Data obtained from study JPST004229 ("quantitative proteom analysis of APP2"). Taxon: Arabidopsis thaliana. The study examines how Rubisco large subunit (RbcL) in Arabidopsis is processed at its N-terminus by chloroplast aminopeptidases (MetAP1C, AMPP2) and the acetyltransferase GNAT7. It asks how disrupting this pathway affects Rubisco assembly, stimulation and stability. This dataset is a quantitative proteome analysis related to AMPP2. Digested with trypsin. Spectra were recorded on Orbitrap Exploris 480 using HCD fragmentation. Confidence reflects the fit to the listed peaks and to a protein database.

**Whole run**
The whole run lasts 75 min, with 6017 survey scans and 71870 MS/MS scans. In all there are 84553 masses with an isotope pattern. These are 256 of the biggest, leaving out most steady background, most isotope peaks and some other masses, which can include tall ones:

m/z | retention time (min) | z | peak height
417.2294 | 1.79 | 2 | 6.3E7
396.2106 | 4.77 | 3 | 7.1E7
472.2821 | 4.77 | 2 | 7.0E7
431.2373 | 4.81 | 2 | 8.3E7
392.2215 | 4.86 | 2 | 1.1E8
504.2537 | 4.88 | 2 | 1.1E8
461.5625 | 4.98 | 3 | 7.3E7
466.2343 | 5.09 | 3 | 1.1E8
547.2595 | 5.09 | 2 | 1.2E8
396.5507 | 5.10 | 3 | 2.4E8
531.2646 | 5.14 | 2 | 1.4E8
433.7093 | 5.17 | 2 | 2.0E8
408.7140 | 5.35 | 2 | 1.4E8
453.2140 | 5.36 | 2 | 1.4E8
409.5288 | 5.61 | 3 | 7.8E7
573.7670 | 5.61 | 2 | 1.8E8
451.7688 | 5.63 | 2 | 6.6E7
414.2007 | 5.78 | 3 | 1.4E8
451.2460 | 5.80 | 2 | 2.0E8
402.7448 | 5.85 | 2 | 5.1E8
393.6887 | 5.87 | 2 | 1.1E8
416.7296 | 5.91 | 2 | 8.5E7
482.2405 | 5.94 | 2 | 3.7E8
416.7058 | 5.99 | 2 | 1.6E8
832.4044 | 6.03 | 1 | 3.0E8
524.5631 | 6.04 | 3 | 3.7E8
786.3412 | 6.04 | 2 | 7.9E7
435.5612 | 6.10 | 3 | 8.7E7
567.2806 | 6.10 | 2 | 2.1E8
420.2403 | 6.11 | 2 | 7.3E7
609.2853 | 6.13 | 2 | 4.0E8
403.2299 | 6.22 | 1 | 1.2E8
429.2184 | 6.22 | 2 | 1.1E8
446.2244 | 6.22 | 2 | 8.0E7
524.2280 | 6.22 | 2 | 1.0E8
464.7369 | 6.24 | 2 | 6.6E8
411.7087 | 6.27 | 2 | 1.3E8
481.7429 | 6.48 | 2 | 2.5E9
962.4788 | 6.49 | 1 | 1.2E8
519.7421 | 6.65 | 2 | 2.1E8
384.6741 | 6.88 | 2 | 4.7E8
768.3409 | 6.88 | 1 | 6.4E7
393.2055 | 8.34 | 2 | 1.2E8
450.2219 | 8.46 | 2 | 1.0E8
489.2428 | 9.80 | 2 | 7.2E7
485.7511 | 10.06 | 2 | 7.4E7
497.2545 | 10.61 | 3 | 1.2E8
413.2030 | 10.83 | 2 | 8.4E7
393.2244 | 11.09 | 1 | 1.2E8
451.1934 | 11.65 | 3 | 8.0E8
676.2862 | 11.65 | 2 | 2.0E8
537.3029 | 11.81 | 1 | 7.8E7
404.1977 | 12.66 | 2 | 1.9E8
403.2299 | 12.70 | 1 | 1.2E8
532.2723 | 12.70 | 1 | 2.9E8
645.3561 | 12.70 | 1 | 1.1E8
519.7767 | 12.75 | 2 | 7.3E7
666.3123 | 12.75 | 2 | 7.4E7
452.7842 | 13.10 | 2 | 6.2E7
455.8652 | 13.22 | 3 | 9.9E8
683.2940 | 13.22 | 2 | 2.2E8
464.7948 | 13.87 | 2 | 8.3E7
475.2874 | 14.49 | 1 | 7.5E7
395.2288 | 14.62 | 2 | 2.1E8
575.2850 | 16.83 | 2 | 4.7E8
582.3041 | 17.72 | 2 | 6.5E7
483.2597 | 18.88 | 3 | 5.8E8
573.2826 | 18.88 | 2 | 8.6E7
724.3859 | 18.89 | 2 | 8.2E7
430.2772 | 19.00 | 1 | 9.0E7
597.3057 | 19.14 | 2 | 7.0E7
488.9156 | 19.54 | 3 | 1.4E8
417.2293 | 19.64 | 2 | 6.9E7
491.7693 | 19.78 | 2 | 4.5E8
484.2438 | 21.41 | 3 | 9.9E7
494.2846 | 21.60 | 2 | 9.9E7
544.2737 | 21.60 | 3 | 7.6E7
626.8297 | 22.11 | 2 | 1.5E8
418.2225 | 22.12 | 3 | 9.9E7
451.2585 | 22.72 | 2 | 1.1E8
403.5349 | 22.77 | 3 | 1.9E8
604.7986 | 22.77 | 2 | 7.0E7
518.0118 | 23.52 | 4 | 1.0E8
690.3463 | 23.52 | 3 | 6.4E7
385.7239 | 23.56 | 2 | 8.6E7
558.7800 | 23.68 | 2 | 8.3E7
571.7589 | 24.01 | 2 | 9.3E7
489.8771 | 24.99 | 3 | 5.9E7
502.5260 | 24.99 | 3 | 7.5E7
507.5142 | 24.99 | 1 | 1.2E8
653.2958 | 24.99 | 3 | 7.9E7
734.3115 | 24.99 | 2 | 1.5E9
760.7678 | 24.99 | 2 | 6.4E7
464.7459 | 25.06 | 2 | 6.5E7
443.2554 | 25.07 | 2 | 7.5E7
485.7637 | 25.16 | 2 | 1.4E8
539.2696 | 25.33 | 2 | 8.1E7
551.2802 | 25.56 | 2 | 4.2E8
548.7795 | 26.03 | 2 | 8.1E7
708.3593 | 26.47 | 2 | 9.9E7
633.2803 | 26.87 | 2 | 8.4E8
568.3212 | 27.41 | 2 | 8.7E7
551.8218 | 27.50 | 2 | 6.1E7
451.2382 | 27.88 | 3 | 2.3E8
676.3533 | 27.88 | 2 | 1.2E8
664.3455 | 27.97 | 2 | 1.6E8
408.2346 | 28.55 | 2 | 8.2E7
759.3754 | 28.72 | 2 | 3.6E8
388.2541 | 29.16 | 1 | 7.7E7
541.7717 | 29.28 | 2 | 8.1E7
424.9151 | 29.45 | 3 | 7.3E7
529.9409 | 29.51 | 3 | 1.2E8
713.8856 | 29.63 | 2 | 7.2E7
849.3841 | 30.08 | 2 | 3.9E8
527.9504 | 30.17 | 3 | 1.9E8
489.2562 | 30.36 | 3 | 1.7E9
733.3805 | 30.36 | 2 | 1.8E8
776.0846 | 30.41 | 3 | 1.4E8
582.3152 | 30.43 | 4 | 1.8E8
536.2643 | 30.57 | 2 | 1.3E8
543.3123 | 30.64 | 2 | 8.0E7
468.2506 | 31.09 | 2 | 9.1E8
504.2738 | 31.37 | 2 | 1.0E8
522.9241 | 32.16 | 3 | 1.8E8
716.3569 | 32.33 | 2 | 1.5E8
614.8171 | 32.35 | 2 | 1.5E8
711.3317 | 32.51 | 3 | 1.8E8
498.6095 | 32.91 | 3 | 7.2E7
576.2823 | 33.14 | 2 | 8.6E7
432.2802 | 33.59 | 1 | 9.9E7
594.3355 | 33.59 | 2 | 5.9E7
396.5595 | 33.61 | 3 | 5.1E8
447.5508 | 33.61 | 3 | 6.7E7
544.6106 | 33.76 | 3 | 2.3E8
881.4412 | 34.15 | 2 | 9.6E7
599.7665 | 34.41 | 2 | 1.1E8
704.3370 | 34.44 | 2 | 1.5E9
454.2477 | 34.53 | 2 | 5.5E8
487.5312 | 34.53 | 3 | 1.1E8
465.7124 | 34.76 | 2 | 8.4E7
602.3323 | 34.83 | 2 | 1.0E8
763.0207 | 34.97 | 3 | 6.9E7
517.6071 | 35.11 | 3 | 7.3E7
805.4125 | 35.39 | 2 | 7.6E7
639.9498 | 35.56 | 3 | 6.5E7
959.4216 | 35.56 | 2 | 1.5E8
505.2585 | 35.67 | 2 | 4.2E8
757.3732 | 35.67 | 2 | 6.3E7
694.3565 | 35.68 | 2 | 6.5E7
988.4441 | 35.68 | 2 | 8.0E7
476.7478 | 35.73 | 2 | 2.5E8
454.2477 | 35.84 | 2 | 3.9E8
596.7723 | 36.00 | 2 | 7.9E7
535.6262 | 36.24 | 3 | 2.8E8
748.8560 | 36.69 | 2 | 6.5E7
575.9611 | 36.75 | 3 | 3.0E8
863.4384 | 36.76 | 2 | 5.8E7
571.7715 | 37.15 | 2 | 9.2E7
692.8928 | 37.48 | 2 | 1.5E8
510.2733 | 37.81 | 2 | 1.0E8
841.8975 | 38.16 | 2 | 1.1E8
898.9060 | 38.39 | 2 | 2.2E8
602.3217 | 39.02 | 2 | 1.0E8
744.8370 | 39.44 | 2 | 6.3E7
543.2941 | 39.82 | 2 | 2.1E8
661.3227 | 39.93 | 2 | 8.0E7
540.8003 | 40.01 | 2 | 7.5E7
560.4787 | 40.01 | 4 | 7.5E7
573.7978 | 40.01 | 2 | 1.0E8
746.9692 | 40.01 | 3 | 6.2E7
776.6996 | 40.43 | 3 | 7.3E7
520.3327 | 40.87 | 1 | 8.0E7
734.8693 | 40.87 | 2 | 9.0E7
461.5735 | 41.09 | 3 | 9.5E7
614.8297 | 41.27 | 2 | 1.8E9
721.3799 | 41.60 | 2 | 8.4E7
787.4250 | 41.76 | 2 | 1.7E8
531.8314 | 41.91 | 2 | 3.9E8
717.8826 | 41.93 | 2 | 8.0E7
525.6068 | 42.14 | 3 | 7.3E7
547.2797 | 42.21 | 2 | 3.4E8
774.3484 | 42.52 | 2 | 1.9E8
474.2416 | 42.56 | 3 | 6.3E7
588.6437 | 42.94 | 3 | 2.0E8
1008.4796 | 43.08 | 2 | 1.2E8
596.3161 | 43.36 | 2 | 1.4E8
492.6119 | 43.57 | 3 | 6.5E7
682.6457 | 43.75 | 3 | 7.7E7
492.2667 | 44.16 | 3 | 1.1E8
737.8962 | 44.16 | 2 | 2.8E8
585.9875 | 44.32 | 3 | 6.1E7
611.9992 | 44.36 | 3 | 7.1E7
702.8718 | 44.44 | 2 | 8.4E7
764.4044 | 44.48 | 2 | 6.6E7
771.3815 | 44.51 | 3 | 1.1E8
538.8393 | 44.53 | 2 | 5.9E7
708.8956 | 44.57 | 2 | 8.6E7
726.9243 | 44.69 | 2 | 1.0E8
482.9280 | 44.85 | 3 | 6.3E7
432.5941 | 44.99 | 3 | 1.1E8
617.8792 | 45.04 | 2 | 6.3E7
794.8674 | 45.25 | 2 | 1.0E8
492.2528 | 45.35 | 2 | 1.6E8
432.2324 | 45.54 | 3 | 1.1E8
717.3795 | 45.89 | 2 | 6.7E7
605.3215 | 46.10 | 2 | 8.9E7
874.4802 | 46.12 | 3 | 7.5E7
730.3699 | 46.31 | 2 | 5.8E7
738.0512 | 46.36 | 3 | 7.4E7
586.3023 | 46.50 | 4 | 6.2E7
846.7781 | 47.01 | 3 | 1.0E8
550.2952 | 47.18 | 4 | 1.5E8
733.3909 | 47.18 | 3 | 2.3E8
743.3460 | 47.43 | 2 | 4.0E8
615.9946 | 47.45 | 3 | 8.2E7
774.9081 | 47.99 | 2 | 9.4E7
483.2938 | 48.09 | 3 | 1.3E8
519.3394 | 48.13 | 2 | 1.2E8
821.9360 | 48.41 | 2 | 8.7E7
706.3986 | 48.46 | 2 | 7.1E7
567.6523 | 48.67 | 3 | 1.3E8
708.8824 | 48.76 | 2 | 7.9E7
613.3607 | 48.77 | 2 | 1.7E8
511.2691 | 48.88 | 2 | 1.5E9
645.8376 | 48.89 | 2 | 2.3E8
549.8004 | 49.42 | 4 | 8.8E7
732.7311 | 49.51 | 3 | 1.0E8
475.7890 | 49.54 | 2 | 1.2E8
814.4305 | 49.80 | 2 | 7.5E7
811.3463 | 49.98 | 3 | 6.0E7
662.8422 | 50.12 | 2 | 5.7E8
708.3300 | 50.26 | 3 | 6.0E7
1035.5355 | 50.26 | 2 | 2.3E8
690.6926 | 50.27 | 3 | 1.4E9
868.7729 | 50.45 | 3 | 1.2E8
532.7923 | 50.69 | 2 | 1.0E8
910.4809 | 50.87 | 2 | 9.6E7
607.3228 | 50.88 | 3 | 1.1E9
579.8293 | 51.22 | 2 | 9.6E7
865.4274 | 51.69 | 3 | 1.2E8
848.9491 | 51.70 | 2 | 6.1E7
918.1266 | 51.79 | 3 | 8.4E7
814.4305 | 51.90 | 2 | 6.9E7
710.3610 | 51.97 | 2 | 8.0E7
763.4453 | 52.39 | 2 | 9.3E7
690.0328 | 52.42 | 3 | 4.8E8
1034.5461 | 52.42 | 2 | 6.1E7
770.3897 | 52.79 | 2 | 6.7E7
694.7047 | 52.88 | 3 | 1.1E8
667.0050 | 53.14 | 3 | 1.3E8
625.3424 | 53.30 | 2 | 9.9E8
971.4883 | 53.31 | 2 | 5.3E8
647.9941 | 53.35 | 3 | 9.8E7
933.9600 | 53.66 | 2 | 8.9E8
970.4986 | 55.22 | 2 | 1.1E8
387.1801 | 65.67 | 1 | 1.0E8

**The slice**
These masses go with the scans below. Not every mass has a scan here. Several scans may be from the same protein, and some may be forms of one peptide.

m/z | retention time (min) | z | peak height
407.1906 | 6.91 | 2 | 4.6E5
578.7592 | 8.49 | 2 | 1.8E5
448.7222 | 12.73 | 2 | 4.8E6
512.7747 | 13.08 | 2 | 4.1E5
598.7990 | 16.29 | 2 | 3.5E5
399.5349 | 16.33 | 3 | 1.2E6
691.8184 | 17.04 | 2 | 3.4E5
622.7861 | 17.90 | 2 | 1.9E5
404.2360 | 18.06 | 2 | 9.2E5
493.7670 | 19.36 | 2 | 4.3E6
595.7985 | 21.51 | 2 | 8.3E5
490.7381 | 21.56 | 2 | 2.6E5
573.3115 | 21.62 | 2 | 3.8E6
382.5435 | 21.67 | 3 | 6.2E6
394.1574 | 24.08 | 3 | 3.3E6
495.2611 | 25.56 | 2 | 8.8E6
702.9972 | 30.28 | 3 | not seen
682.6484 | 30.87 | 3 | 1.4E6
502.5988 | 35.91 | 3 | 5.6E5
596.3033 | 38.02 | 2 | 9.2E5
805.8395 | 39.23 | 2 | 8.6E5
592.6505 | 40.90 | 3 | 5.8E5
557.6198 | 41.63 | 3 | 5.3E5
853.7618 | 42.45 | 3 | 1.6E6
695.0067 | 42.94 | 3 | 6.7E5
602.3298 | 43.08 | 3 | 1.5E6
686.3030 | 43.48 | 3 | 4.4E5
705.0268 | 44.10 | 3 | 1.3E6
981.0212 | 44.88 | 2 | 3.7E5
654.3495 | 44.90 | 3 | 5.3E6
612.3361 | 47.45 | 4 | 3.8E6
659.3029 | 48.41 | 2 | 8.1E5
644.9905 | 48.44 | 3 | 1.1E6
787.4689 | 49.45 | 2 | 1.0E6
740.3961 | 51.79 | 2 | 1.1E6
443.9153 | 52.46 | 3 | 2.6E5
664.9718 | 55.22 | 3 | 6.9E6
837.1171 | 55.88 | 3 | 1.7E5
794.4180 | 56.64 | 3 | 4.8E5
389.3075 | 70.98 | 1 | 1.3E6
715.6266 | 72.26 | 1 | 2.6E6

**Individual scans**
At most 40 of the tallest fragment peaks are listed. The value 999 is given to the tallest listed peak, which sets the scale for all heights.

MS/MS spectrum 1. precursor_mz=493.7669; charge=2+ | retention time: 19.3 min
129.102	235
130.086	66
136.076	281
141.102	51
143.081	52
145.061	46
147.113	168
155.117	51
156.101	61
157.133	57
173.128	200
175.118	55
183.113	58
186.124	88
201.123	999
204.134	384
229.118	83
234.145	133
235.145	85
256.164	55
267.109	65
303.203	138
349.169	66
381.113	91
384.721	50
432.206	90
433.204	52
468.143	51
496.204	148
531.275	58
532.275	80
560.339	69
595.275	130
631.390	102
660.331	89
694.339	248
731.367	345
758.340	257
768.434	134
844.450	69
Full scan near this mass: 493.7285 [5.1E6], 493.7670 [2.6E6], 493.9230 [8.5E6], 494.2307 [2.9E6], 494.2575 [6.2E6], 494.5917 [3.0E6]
First choice: AAIAQVEER
Probability: 0.90
Not ruled out: nothing close
Annotation: y1 = 175.118 | y3 = 433.204 | y4 = 532.275 | y5 = 660.331 | y6 = 731.367 | y7 = 844.450 | b2 = 143.081 | b3 = 256.164

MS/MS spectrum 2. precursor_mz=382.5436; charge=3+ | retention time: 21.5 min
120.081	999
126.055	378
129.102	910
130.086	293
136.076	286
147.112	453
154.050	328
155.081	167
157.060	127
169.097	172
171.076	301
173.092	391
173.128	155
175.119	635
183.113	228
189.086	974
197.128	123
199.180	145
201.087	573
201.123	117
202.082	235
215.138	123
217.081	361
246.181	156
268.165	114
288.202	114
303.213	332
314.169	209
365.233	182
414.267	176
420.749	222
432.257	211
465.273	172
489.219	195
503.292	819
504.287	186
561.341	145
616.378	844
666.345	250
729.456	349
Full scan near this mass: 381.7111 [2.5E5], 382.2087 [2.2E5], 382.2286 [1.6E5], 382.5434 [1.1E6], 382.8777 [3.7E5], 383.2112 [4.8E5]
First choice: SEAELLAEKR
Probability: 0.99
Not ruled out: nothing close
Annotation: y1 = 175.119 | y2 = 303.213 | y3 = 432.257 | y4 = 503.292 | y5 = 616.378 | y6 = 729.456 | y6^2+ = 365.233 | y8^2+ = 465.273 | b2 = 217.081 | y7-H2O^2+ = 420.749 | a2 = 189.086 | int(AEL) = 314.169

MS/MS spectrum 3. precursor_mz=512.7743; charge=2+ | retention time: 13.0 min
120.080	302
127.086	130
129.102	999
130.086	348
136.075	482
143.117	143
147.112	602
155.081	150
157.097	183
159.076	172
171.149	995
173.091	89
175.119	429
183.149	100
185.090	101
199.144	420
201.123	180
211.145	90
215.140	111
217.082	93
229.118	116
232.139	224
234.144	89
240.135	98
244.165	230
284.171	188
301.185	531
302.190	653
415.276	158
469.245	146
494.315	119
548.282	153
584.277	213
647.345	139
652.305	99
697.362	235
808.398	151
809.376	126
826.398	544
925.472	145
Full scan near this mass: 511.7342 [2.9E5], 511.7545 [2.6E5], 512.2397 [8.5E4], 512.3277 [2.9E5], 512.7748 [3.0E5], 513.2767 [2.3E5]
First choice: VVELDANHK
Probability: 0.99
Not ruled out: nothing close
Annotation: y1 = 147.112 | y2 = 284.171 | y4 = 469.245 | y5 = 584.277 | y6 = 697.362 | y7 = 826.398 | y8 = 925.472 | b2 = 199.144 | y1-H2O = 129.102 | y1-NH3 = 130.086 | y7-H2O = 808.398 | y7-NH3 = 809.376 | a2 = 171.149

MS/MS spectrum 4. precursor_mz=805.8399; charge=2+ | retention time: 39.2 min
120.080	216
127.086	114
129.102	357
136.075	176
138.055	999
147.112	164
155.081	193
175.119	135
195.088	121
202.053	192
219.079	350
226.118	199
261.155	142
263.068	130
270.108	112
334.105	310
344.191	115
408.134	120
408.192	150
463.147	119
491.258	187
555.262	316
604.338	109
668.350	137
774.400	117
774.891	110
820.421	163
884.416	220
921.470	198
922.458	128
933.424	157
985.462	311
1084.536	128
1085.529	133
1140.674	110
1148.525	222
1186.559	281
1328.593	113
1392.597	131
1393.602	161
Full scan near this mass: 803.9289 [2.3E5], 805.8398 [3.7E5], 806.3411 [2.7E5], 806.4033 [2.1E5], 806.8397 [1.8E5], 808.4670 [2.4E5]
First choice: AM[Oxidation]DEYTSEIFM[Oxidation]GGK
Probability: 0.99
Not ruled out: nothing close
Annotation: y1 = 147.112 | y3 = 261.155 | y4 = 408.192 | y5 = 555.262 | y6 = 668.350 | y8 = 884.416 | y9 = 985.462 | y10 = 1148.525 | y12 = 1392.597 | b2 = 219.079 | b3 = 334.105 | b4 = 463.147 | y1-H2O = 129.102 | y4-CH4SO = 344.191 | y5-CH4SO = 491.258 | y8-CH4SO = 820.421 | y9-CH4SO = 921.470 | y10-CH4SO = 1084.536 | y12-CH4SO = 1328.593 | b2-CH4SO = 155.081 | b3-CH4SO = 270.108 | Imm-F = 120.080 | Imm-Y = 136.075 | y12 isotope = 1393.602

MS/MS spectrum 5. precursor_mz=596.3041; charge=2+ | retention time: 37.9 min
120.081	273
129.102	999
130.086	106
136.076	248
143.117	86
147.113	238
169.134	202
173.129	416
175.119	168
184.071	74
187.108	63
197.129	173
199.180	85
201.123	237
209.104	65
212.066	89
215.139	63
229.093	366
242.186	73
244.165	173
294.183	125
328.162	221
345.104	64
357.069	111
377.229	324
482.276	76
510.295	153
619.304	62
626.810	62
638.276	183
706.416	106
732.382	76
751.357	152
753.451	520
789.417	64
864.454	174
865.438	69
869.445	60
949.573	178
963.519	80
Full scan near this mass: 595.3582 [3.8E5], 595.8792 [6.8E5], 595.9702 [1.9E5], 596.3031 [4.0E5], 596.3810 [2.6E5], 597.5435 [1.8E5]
First choice: NNVLIGGDDFK
Probability: 0.99
Not ruled out: nothing close
Annotation: y1 = 147.113 | y2 = 294.183 | y6 = 638.276 | y7 = 751.357 | y8 = 864.454 | y9 = 963.519 | b2 = 229.093 | b3 = 328.162 | y1-H2O = 129.102 | y1-NH3 = 130.086 | b2-NH3 = 212.066 | int(GGDD) = 345.104 | Imm-F = 120.081

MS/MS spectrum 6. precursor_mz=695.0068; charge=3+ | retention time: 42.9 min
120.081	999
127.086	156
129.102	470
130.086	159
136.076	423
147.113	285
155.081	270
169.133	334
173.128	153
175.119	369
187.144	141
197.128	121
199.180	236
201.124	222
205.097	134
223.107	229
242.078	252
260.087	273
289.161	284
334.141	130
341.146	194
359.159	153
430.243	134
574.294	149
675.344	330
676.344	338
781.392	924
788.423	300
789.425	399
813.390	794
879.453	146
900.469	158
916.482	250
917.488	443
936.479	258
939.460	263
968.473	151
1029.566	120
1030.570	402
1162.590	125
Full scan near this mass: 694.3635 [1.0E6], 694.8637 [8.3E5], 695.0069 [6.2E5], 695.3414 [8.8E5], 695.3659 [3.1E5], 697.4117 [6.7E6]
First choice: FGGPVPYRPAEDM[Oxidation]AFSVAR
Probability: 0.60
Not ruled out: nothing close
Annotation: y1 = 175.119 | y14^2+ = 813.390 | y18^2+ = 968.473 | b2 = 205.097 | y14-CH4SO^2+ = 781.392 | y18-CH4SO^2+ = 936.479 | Imm-F = 120.081 | Imm-Y = 136.076
Probable second peptide in the scan: DGSVLQLTAVDNR/2 at m/z 694.36, with b3 = 260.087 | y2 = 289.161 | b4 = 359.159 | y5 = 574.294 | y6 = 675.344 | y7 = 788.423 | y8 = 916.482 | y9 = 1029.566

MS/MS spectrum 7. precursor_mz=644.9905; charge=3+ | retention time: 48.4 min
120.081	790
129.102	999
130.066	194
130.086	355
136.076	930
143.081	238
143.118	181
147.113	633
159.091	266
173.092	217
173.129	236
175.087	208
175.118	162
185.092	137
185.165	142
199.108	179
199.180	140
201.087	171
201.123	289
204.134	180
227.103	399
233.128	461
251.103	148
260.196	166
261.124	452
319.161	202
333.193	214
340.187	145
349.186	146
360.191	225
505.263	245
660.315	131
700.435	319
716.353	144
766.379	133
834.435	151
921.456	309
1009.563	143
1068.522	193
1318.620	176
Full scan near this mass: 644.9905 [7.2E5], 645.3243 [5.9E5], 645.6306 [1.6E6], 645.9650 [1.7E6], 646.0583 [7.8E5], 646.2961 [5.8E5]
First choice: AAPYVLSYFSDSKDELK
Probability: 0.99
Not ruled out: nothing close
Annotation: y1 = 147.113 | y2 = 260.196 | y8 = 921.456 | y9 = 1068.522 | y11 = 1318.620 | y12^2+ = 716.353 | b2 = 143.081 | y1-H2O = 129.102 | y1-NH3 = 130.086 | int(PYV) = 360.191 | Imm-F = 120.081 | Imm-Y = 136.076

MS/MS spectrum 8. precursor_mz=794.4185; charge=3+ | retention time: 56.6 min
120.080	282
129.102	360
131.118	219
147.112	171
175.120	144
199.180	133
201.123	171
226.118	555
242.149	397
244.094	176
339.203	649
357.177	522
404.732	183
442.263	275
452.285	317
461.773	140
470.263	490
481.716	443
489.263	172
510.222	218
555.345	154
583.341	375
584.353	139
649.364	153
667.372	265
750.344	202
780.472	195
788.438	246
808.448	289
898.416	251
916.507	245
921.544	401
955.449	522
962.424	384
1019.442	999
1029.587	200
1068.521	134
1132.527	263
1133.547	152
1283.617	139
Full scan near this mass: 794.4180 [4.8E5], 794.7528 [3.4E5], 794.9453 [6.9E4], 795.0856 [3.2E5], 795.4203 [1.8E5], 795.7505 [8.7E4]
First choice: LQDILPQIISQLGPDNM[Oxidation]DNLK
Probability: 0.99
Not ruled out: nothing close
Annotation: y1 = 147.112 | y4 = 489.263 | y6 = 750.344 | y8 = 962.424 | y8^2+ = 481.716 | y9 = 1019.442 | y9^2+ = 510.222 | y10 = 1132.527 | b2 = 242.149 | b3 = 357.177 | b4 = 470.263 | b5 = 583.341 | b7 = 808.448 | b8 = 921.544 | y1-H2O = 129.102 | y9-CH4SO = 955.449 | y12-CH4SO = 1283.617 | a4 = 442.263 | a5 = 555.345 | int(IS) = 201.123 | int(PQ) = 226.118 | int(QD) = 244.094 | int(LPQ) = 339.203 | int(ILPQ) = 452.285 | int(PQIISQ) = 667.372

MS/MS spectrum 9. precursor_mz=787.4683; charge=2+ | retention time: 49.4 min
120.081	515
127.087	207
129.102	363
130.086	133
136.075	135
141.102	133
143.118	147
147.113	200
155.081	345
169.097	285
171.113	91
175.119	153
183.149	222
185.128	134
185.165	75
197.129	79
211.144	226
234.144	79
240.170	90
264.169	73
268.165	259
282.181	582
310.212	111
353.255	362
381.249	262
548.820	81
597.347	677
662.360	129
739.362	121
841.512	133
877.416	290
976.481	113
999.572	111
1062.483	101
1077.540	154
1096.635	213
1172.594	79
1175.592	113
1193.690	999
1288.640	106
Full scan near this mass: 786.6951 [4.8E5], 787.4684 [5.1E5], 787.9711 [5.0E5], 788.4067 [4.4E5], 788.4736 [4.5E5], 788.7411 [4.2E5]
First choice: APLVPPGTPVINALSK
Probability: 0.99
Not ruled out: nothing close
Annotation: y1 = 147.113 | y2 = 234.144 | y8 = 841.512 | y10 = 999.572 | y11 = 1096.635 | y11^2+ = 548.820 | y12 = 1193.690 | y12^2+ = 597.347 | b2 = 169.097 | b3 = 282.181 | b4 = 381.249 | y1-H2O = 129.102 | y1-NH3 = 130.086 | b3-H2O = 264.169 | a2 = 141.102 | a4 = 353.255 | int(PG-CO) = 127.087 | int(PG) = 155.081 | int(PL-CO) = 183.149 | int(AL) = 185.128 | int(VP) = 197.129 | int(PL) = 211.144 | int(PLV) = 310.212

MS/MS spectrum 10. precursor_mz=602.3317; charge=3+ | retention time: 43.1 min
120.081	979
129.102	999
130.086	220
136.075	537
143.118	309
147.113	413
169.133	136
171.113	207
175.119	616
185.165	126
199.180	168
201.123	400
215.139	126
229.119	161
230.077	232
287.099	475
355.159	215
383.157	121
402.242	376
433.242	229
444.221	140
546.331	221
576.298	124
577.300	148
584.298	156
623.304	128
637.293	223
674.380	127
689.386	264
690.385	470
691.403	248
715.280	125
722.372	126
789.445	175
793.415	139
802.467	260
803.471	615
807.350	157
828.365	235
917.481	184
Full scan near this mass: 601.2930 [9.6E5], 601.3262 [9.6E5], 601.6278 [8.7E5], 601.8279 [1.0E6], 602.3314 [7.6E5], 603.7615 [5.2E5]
First choice: LKDTIFAVNEQLTNAK
Probability: 0.90
Not ruled out: nothing close
Annotation: y1 = 147.113 | y4 = 433.242 | y5 = 546.331 | y6 = 674.380 | y8 = 917.481 | b7 = 789.445 | y1-H2O = 129.102 | y1-NH3 = 130.086 | y2-NH3 = 201.123 | Imm-F = 120.081

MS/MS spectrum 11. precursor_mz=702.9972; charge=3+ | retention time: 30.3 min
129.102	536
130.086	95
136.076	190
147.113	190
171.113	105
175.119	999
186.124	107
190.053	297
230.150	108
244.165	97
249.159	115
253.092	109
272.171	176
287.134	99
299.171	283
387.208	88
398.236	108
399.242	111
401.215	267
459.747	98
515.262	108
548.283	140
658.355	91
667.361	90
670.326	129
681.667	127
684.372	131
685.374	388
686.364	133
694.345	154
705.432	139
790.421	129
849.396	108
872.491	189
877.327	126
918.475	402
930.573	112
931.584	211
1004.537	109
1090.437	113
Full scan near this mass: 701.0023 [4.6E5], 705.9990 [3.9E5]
First choice: [Acetyl]-M[Oxidation]EGKEEDVNVGANKFPER
Probability: 0.90
Not ruled out: nothing close
Annotation: y1 = 175.119 | y3 = 401.215 | y4 = 548.283 | y6 = 790.421 | y8 = 918.475 | y8^2+ = 459.747 | b1 = 190.053 | b7 = 877.327 | b9 = 1090.437 | y2-NH3 = 287.134 | precursor-CH4SO^3+ = 681.667

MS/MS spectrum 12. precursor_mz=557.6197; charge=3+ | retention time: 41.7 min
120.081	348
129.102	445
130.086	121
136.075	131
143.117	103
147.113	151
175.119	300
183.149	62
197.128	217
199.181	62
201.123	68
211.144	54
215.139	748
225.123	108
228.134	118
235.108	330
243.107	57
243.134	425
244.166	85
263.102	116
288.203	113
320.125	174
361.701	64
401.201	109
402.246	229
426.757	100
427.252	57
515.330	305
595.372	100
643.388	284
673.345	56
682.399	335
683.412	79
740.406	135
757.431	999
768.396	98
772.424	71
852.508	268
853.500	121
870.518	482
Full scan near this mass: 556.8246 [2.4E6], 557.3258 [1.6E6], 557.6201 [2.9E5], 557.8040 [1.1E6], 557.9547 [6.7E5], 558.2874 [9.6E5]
First choice: M[Oxidation]FIESFKVESPNVK
Probability: 0.60
Not ruled out: nothing close
Annotation: y1 = 147.113 | y6 = 673.345 | y7 = 772.424 | y1-H2O = 129.102 | y1-NH3 = 130.086 | Imm-F = 120.081
Probable second peptide in the scan: ELINQLNIR/2 at m/z 556.82, with y1 = 175.119 | b2 = 243.134 | y2 = 288.203 | y3 = 402.246 | y4 = 515.330 | y5 = 643.388 | y6 = 757.431 | y7 = 870.518

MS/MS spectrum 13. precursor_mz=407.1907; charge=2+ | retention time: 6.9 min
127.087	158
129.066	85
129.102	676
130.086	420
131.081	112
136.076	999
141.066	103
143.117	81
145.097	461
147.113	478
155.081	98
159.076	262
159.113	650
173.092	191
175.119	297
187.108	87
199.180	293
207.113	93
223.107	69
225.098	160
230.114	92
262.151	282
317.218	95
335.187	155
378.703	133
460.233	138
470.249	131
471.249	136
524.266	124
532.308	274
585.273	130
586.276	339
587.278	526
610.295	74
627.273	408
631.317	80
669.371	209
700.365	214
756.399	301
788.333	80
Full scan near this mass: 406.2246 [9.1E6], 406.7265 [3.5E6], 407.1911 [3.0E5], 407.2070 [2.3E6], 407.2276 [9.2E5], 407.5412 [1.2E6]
First choice: no reliable match

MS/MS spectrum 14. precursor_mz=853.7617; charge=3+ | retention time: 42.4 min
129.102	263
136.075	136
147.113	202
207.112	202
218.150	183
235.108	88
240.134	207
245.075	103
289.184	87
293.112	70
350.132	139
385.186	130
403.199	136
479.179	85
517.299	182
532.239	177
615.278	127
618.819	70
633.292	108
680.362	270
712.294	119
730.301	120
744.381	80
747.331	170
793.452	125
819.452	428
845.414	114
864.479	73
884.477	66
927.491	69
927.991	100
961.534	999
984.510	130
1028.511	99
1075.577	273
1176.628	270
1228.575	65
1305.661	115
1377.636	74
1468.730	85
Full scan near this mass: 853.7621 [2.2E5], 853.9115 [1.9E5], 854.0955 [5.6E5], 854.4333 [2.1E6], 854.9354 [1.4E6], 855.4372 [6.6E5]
First choice: SFDELNSEPGSPSRPGTSIGAAIAAK
Probability: 0.90
Not ruled out: nothing close
Annotation: y1 = 147.113 | y2 = 218.150 | y3 = 289.184 | y18^2+ = 819.452 | y20^2+ = 927.491 | y21^2+ = 984.510 | b2 = 235.108 | b3 = 350.132 | b4 = 479.179 | y1-H2O = 129.102 | a2 = 207.112 | y20^2+ isotope = 927.991

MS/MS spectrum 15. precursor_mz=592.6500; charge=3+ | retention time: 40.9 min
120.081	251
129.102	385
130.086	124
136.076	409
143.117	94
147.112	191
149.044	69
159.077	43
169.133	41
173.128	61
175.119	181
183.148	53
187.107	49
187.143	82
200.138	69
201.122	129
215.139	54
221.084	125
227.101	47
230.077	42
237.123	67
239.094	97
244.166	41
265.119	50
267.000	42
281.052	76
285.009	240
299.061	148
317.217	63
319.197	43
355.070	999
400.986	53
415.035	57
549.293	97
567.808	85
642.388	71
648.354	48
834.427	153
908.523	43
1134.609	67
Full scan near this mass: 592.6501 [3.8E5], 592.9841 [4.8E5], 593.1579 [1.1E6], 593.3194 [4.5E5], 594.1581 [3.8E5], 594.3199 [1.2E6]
First choice: AKDVLQTSVDAVTETAK
Probability: 0.90
Not ruled out: nothing close
Annotation: y1 = 147.112 | y3 = 319.197 | y5 = 549.293 | y6 = 648.354 | y8 = 834.427 | b2 = 200.138 | y1-H2O = 129.102 | y1-NH3 = 130.086 | y2-NH3 = 201.122

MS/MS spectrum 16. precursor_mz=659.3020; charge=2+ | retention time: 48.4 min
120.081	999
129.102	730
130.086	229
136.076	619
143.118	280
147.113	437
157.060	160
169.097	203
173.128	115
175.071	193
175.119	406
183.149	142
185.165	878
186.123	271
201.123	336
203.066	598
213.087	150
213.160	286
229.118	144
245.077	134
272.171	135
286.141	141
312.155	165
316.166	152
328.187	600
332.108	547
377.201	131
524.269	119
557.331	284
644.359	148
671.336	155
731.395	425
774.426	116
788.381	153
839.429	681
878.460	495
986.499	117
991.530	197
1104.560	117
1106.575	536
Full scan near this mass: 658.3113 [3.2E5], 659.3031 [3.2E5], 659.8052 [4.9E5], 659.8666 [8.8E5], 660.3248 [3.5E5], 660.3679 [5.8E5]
First choice: SDEFPAFFTEK
Probability: 0.99
Not ruled out: nothing close
Annotation: y1 = 147.113 | y3 = 377.201 | y4 = 524.269 | y5 = 671.336 | y7 = 839.429 | y8 = 986.499 | b2 = 203.066 | b3 = 332.108 | y1-H2O = 129.102 | y1-NH3 = 130.086 | a2 = 175.071 | int(FPA) = 316.166 | Imm-F = 120.081
Probable second peptide in the scan: VIDLFSSPDVVK/2 at m/z 659.87, with b2 = 213.160 | b3 = 328.187 | y5 = 557.331 | y6 = 644.359 | y7 = 731.395 | y8 = 878.460 | y10 = 1106.575

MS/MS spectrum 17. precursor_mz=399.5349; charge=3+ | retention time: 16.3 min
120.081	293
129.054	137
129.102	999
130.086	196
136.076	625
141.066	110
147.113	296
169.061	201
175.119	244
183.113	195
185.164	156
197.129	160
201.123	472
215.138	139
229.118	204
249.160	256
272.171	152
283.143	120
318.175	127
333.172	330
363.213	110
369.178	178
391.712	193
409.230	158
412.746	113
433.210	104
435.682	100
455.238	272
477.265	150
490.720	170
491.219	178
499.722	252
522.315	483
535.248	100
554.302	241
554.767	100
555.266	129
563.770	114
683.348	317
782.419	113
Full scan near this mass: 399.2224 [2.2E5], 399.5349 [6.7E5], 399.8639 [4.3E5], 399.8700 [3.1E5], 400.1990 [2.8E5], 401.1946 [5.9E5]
First choice: EGDLVEVHNGK
Probability: 0.99
Not ruled out: nothing close
Annotation: y1 = 147.113 | y3 = 318.175 | y4 = 455.238 | y5 = 554.302 | y6 = 683.348 | y7 = 782.419 | y7^2+ = 391.712 | y1-H2O = 129.102 | y1-NH3 = 130.086 | y6-H2O^2+ = 333.172 | b2-H2O = 169.061

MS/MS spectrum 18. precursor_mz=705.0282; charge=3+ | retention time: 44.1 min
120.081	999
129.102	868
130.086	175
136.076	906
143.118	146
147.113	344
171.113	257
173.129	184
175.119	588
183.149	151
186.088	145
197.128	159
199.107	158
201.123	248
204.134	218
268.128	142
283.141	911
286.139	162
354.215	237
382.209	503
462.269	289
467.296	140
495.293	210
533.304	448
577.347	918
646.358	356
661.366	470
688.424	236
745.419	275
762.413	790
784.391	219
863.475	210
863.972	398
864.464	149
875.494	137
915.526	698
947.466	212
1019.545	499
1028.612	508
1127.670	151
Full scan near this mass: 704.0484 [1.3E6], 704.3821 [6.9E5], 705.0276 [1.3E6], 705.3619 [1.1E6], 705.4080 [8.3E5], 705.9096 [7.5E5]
First choice: DKVQQANYFGSLTQASSIR
Probability: 0.99
Not ruled out: nothing close
Annotation: y1 = 175.119 | y4 = 462.269 | y5 = 533.304 | y6 = 661.366 | y7 = 762.413 | y8 = 875.494 | y10 = 1019.545 | b7 = 784.391 | b8 = 947.466 | Imm-F = 120.081 | Imm-Y = 136.076

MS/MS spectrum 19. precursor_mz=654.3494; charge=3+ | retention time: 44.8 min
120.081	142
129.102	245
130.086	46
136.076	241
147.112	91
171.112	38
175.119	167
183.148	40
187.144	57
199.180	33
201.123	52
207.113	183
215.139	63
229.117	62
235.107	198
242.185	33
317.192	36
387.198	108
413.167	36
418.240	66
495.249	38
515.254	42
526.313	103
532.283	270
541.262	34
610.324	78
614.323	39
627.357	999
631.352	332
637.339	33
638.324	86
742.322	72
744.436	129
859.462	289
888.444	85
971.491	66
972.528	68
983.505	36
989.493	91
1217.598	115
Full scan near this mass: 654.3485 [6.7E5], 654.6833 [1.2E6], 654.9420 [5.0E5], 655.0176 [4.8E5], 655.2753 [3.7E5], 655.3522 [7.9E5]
First choice: YALKPDAETLDIVNTAAR
Probability: 0.99
Not ruled out: nothing close
Annotation: y1 = 175.119 | y3 = 317.192 | y4 = 418.240 | y5 = 532.283 | y6 = 631.352 | y7 = 744.436 | y8 = 859.462 | y12^2+ = 637.339 | b2 = 235.107 | b8 = 888.444 | b9 = 989.493 | b9^2+ = 495.249 | b11 = 1217.598 | y5-NH3 = 515.254 | y6-NH3 = 614.323 | b9-H2O = 971.491 | a2 = 207.113 | int(TL-CO) = 187.144 | int(LD-CO) = 201.123 | int(TL) = 215.139 | int(LD) = 229.117 | int(LK) = 242.185 | int(PDAE) = 413.167 | Imm-Y = 136.076

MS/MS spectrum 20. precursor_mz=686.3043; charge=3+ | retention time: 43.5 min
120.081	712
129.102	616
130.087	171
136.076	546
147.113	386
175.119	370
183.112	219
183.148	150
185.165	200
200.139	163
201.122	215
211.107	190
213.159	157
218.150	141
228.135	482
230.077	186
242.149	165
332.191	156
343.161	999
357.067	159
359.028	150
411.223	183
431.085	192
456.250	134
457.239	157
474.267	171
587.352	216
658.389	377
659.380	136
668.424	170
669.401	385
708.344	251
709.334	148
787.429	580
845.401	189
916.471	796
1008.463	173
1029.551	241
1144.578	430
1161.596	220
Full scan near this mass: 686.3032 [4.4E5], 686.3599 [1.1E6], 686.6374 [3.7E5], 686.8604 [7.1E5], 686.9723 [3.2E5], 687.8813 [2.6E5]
First choice: GGSFINYYM[Oxidation]YHGGTNFGR
Probability: 0.40
Not ruled out: GGSYINYYMYHGGTNFGR (0.20)
Different peptides fit this precursor.
Annotation (first sequence): y1 = 175.119 | y7 = 708.344 | y8 = 845.401 | y9 = 1008.463 | Imm-F = 120.081 | Imm-Y = 136.076
Probable second peptide in the scan: LNDLEEALQQAK/2 at m/z 686.36, with y1 = 147.113 | y2 = 218.150 | b2 = 228.135 | b3 = 343.161 | y4 = 474.267 | y5 = 587.352 | y6 = 658.389 | y7 = 787.429 | y8 = 916.471 | y9 = 1029.551 | y10 = 1144.578

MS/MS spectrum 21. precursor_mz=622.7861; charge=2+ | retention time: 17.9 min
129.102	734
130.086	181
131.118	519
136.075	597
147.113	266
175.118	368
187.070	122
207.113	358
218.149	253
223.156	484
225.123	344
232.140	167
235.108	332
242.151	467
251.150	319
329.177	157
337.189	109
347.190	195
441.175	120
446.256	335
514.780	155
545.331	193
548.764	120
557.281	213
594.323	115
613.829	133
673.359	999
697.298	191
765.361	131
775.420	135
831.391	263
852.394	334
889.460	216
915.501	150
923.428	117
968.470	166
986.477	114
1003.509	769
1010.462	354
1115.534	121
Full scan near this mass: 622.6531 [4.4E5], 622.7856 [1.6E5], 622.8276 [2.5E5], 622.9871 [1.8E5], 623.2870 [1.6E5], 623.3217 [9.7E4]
First choice: YASASSNNFAGR
Probability: 0.99
Not ruled out: nothing close
Annotation: y1 = 175.118 | y2 = 232.140 | y7 = 765.361 | y8 = 852.394 | y9 = 923.428 | y10 = 1010.462 | b2 = 235.108 | a2 = 207.113 | Imm-Y = 136.075
Probable second peptide in the scan: IQNGGTEVVEAK/2 at m/z 622.83, with y1 = 147.113 | y2 = 218.149 | b2 = 242.151 | y3 = 347.190 | y5 = 545.331 | y7 = 775.420 | y9 = 889.460 | y10 = 1003.509

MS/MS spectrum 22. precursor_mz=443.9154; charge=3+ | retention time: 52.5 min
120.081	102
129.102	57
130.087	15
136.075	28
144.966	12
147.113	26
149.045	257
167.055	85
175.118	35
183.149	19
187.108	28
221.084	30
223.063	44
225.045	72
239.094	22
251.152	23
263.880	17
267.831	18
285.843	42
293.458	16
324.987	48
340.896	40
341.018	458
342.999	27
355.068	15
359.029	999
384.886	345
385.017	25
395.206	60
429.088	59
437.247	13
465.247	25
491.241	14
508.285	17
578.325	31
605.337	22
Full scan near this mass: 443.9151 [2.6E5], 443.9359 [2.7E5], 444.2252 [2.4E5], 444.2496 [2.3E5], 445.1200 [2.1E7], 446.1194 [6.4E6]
First choice: DVLHLFPLGYR
Probability: 0.90
Not ruled out: nothing close
Annotation: y1 = 175.118 | y3 = 395.206 | y4 = 508.285 | y5 = 605.337 | b4 = 465.247 | b5 = 578.325 | a2 = 187.108 | a4 = 437.247 | Imm-F = 120.081 | Imm-Y = 136.075

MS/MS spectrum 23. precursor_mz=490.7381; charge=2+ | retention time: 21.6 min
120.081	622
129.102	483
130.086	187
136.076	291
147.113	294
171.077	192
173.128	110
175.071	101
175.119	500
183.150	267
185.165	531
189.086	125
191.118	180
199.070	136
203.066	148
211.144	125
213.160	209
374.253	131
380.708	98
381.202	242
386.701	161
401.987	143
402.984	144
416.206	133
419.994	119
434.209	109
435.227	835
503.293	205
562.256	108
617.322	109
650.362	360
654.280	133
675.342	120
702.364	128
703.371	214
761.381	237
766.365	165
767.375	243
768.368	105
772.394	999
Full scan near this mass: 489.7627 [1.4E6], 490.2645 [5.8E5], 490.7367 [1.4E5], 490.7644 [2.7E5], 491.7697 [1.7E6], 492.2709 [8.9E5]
First choice: ESFDNQLK
Probability: 0.70
Not ruled out: nothing close
Annotation: y1 = 147.113 | y5 = 617.322 | y1-H2O = 129.102 | y1-NH3 = 130.086 | b2-H2O = 199.070 | a2 = 189.086 | Imm-F = 120.081

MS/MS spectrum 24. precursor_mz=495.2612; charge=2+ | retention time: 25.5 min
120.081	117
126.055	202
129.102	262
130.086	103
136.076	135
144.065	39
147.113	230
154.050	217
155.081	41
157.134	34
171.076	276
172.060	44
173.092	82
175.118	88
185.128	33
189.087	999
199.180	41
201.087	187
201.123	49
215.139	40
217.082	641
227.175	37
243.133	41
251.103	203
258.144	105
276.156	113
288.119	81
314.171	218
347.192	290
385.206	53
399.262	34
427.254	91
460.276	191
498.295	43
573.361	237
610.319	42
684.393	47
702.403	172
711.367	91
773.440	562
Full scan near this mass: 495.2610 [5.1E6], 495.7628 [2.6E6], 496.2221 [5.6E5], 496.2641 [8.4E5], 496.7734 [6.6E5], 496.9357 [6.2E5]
Compared with scan 2, this peptide measures about 156.10 Da lighter. Shared peaks include scan 2's b2. Moved by the same mass: scan 2's y2 to 147.113 (y1 here), y3 to 276.156 (y2 here), y4 to 347.192 (y3 here), y5 to 460.276 (y4 here), y6 to 573.361 (y5 here).
First choice: SEAELLAEK
Probability: 0.99
Not ruled out: nothing close
Annotation: y1 = 147.113 | y2 = 276.156 | y3 = 347.192 | y4 = 460.276 | y5 = 573.361 | y6 = 702.403 | y7 = 773.440 | b2 = 217.082 | b3 = 288.119 | y1-H2O = 129.102 | y1-NH3 = 130.086 | y2-H2O = 258.144 | y6-H2O = 684.393 | a2 = 189.087 | int(LA-CO) = 157.134 | int(EA-CO) = 173.092 | int(LA) = 185.128 | int(LL-CO) = 199.180 | int(EA) = 201.087 | int(EL-CO) = 215.139 | int(LL) = 227.175 | int(EL) = 243.133 | int(AEL) = 314.171 | int(AELL) = 427.254

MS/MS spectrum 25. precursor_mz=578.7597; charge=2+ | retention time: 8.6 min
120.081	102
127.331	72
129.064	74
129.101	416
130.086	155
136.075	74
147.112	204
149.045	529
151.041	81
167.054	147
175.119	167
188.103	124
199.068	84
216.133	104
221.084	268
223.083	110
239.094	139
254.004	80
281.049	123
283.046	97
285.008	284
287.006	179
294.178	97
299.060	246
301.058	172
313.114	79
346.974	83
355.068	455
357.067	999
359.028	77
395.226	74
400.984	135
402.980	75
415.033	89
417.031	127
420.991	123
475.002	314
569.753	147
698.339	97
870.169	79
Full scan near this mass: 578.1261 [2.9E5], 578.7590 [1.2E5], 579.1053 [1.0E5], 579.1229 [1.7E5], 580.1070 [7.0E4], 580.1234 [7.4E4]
First choice: QSNESSETFK
Probability: 0.85
Not ruled out: nothing close
Annotation: y1 = 147.112 | y2 = 294.178 | y3 = 395.226 | y6 = 698.339 | y1-H2O = 129.101 | y1-NH3 = 130.086 | b2-NH3 = 199.068 | b3-NH3 = 313.114 | a2 = 188.103 | precursor-H2O^2+ = 569.753 | Imm-F = 120.081

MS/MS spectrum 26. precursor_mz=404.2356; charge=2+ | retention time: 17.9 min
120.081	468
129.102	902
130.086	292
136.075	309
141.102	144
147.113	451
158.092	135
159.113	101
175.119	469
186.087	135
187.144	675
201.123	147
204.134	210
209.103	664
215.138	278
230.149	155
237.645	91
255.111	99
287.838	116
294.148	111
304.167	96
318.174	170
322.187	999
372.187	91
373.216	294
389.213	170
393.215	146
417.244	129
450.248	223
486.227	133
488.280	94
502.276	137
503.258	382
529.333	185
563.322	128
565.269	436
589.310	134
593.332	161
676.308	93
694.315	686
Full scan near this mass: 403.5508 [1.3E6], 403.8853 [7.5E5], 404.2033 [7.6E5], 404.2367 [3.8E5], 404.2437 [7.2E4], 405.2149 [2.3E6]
First choice: TITVVM[Oxidation]K
Probability: 0.95
Not ruled out: nothing close
Annotation: y1 = 147.113 | y2 = 294.148 | y3 = 393.215 | y5 = 593.332 | b2 = 215.138 | y1-H2O = 129.102 | y1-NH3 = 130.086 | y2-CH4SO = 230.149 | y5-CH4SO = 529.333 | a2 = 187.144

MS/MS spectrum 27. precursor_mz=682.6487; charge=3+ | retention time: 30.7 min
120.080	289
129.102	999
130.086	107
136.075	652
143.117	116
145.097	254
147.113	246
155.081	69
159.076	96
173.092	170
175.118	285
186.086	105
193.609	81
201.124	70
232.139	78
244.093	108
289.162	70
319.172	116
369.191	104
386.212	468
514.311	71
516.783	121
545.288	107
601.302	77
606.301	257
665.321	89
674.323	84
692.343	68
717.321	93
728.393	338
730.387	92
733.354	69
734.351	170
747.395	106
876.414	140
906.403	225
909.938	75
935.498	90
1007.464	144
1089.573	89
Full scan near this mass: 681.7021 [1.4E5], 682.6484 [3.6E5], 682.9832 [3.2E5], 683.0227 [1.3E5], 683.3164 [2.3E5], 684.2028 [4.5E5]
First choice: KTAENFANYTGDQGYPGGR
Probability: 0.99
Not ruled out: nothing close
Annotation: y1 = 175.118 | y2 = 232.139 | y3 = 289.162 | y4 = 386.212 | y4^2+ = 193.609 | y6 = 606.301 | y7 = 734.351 | y9 = 906.403 | b8 = 876.414 | y4-NH3 = 369.191 | y7-NH3 = 717.321 | int(TA-CO) = 145.097 | int(PG) = 155.081 | int(TG) = 159.076 | int(TA) = 173.092 | int(AN) = 186.086 | int(EN) = 244.093 | Imm-F = 120.080 | Imm-Y = 136.075

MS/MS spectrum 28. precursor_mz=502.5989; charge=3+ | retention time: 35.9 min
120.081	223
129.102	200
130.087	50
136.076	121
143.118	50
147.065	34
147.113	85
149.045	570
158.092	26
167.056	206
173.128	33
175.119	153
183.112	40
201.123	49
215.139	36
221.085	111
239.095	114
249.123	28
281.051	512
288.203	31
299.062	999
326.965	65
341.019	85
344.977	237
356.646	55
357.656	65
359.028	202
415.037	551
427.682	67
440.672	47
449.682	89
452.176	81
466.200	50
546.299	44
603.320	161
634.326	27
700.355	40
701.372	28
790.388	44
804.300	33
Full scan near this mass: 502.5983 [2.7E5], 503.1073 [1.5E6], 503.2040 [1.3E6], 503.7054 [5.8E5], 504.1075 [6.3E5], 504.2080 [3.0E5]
First choice: GDHGVPLGGIGGGSIGR
Probability: 0.90
Not ruled out: nothing close
Annotation: y1 = 175.119 | y6 = 546.299 | y7 = 603.320 | b5 = 466.200 | b9 = 790.388 | y1-NH3 = 158.092

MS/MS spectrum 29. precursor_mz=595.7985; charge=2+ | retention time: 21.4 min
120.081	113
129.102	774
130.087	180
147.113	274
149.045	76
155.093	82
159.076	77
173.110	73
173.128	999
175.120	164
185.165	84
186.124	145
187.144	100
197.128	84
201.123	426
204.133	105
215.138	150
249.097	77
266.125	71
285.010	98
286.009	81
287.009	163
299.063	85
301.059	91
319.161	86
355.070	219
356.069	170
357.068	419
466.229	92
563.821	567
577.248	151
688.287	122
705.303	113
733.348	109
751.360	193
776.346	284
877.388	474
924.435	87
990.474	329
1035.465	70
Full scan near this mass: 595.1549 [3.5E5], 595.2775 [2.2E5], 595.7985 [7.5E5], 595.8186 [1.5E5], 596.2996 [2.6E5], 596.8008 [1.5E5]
First choice: SILTAQGDEEK
Probability: 0.99
Not ruled out: nothing close
Annotation: y1 = 147.113 | y5 = 577.248 | y6 = 705.303 | y7 = 776.346 | y8 = 877.388 | y9 = 990.474 | b2 = 201.123 | y1-H2O = 129.102 | y1-NH3 = 130.087 | a2 = 173.128 | int(LT-CO) = 187.144 | int(LT-H2O) = 197.128 | int(LT) = 215.138

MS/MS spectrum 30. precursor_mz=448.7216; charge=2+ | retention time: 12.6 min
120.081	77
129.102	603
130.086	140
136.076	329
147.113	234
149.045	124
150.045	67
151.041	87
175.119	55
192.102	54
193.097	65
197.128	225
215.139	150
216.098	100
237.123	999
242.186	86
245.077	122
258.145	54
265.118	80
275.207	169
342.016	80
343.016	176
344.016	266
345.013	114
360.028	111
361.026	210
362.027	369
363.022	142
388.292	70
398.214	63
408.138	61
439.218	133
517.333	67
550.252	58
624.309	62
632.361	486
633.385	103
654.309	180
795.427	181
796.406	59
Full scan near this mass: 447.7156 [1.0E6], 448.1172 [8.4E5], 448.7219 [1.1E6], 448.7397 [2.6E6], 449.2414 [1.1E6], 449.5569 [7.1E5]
First choice: KEYEAEK
Probability: 0.25
Not ruled out: ELSQYEK (0.20)
Different peptides fit this precursor.
Annotation (first sequence): y1 = 147.113 | b2 = 258.145 | b4 = 550.252 | y1-H2O = 129.102 | y1-NH3 = 130.086 | Imm-Y = 136.076

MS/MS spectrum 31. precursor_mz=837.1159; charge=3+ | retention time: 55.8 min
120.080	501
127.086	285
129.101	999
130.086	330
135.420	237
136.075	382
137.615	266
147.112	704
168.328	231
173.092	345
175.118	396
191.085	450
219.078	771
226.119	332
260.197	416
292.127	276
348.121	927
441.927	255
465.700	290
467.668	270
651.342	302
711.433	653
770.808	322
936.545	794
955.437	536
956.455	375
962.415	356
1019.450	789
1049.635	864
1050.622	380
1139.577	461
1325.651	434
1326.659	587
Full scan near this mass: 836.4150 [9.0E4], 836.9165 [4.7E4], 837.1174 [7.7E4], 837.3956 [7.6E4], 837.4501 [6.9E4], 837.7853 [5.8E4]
Against scan 8, this peptide measures about 128.09 Da heavier. Recurring here: that scan's y1, y8 and y9. Moved by the same mass: scan 8's b5 to 711.433 (b6 here), b7 to 936.545 (b8 here), b8 to 1049.635 (b9 here).
First choice: KLQDILPQIISQLGPDNM[Oxidation]DNLK
Probability: 0.90
Not ruled out: nothing close
Annotation: y1 = 147.112 | y2 = 260.197 | y8 = 962.415 | y9 = 1019.450 | b6 = 711.433 | b8 = 936.545 | b9 = 1049.635 | y1-H2O = 129.101 | y1-NH3 = 130.086 | y9-CH4SO = 955.437

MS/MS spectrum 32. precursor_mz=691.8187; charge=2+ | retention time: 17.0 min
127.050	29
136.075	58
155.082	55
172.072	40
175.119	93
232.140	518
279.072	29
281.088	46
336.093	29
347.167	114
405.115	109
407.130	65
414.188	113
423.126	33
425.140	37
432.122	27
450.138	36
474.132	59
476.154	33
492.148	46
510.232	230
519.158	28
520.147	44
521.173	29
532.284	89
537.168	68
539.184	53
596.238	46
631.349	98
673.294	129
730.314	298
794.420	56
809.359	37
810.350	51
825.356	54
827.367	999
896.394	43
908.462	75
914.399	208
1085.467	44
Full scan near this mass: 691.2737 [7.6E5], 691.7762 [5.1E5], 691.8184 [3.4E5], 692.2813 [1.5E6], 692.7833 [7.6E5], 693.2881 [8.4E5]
First choice: GSSDQNYVTAQGR
Probability: 0.99
Not ruled out: nothing close
Annotation: y1 = 175.119 | y2 = 232.140 | y5 = 532.284 | y6 = 631.349 | y7 = 794.420 | y8 = 908.462 | b2-H2O = 127.050 | Imm-Y = 136.075

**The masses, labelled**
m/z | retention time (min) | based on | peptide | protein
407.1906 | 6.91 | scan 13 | unknown | -
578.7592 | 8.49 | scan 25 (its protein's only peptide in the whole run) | QSNESSETFK | RLF (rests on one peptide)
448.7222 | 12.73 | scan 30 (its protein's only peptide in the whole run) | KEYEAEK (only a guess) | Bms1-type G domain-containing protein (A0A178WK84), if the peptide is right (rests on one peptide)
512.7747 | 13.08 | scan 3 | VVELDANHK | GSTU18
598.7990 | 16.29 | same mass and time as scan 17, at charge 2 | EGDLVEVHNGK | PLSP1
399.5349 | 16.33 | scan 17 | EGDLVEVHNGK | PLSP1
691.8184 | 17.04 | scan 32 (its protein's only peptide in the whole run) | GSSDQNYVTAQGR | PME35 (rests on one peptide)
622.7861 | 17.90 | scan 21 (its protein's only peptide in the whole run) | YASASSNNFAGR | ISA1 (rests on one peptide)
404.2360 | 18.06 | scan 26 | TITVVM[Oxidation]K | hypothetical protein (A0A384KJY5)
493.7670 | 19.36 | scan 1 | AAIAQVEER | GSTU18
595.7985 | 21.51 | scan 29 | SILTAQGDEEK | GSTU18
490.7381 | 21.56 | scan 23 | ESFDNQLK (uncertain) | GAUT8, if the peptide is right
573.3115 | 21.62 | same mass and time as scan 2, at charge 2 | SEAELLAEKR | At5g58330
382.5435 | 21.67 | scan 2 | SEAELLAEKR | At5g58330
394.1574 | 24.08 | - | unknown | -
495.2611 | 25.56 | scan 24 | SEAELLAEK | At5g58330
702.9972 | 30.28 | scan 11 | [Acetyl]-M[Oxidation]EGKEEDVNVGANKFPER | PIP1-5
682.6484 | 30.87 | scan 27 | KTAENFANYTGDQGYPGGR | Chlorophyll a-b binding protein, chloroplastic (A0A654EA44)
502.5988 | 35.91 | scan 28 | GDHGVPLGGIGGGSIGR | Non-lysosomal glucosylceramidase (A0A5S9XRL0)
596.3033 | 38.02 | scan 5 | NNVLIGGDDFK | IPS1
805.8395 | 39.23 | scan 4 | AM[Oxidation]DEYTSEIFM[Oxidation]GGK | IPS1 (or a close relative)
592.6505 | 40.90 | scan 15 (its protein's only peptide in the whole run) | AKDVLQTSVDAVTETAK | MSL1 (rests on one peptide)
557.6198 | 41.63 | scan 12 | M[Oxidation]FIESFKVESPNVK (uncertain) | IPS1 (or a close relative), if the peptide is right
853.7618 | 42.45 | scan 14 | SFDELNSEPGSPSRPGTSIGAAIAAK | Non-lysosomal glucosylceramidase (A0A5S9XRL0)
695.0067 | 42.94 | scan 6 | FGGPVPYRPAEDM[Oxidation]AFSVAR (uncertain) | BGAL1, if the peptide is right
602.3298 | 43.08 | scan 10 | LKDTIFAVNEQLTNAK | GAUT8
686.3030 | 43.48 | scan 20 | GGSFINYYM[Oxidation]YHGGTNFGR (only a guess) | BGAL1, if the peptide is right
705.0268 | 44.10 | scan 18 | DKVQQANYFGSLTQASSIR | IPS1 (or a close relative)
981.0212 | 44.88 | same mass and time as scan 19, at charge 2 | YALKPDAETLDIVNTAAR | hypothetical protein (A0A384KJY5)
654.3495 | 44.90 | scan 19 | YALKPDAETLDIVNTAAR | hypothetical protein (A0A384KJY5)
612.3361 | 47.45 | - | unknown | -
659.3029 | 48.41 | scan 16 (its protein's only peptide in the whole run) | SDEFPAFFTEK | PUMY (rests on one peptide)
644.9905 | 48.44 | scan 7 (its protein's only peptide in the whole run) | AAPYVLSYFSDSKDELK | TOM6 (rests on one peptide)
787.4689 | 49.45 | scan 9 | APLVPPGTPVINALSK | IPS1
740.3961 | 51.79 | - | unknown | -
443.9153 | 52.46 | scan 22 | DVLHLFPLGYR | Non-lysosomal glucosylceramidase (A0A5S9XRL0)
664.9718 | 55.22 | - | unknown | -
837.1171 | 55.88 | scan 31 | KLQDILPQIISQLGPDNM[Oxidation]DNLK | BTF3
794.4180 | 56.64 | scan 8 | LQDILPQIISQLGPDNM[Oxidation]DNLK | BTF3
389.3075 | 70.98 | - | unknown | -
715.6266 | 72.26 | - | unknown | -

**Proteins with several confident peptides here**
- Scans 1, 3 and 29: 3 peptides of Glutathione S-transferase U18 (GSTU18, Q9FUS9). These scans cover residues 114-124, 126-134 and 173-181 of its 227 residues.
- Scans 2 and 24: 2 peptides of Malate dehydrogenase [NADP], chloroplastic (At5g58330, Q8H1E2). These scans cover residues 408-417 of its 443 residues.
- Scans 4, 5, 9 and 18: 4 peptides of Inositol-3-phosphate synthase isozyme 1 (IPS1, P42801). These scans cover residues 95-113, 299-309, 399-412 and 470-485 of its 511 residues. 2 of the peptides could also come from a close relative. Scan 12 may belong here too.
- Scans 8 and 31: 2 peptides of Basic transcription factor 3 (BTF3, Q9SMW7). These scans cover residues 92-113 of its 165 residues.
- Scans 14, 22 and 28: 3 peptides of Non-lysosomal glucosylceramidase (C24_LOCUS17486, A0A5S9XRL0). These scans cover residues 46-56, 83-99 and 320-345 of its 922 residues.
- Scans 19 and 26: 2 peptides of hypothetical protein (At3g17020, A0A384KJY5). These scans cover residues 78-95 and 98-104 of its 163 residues.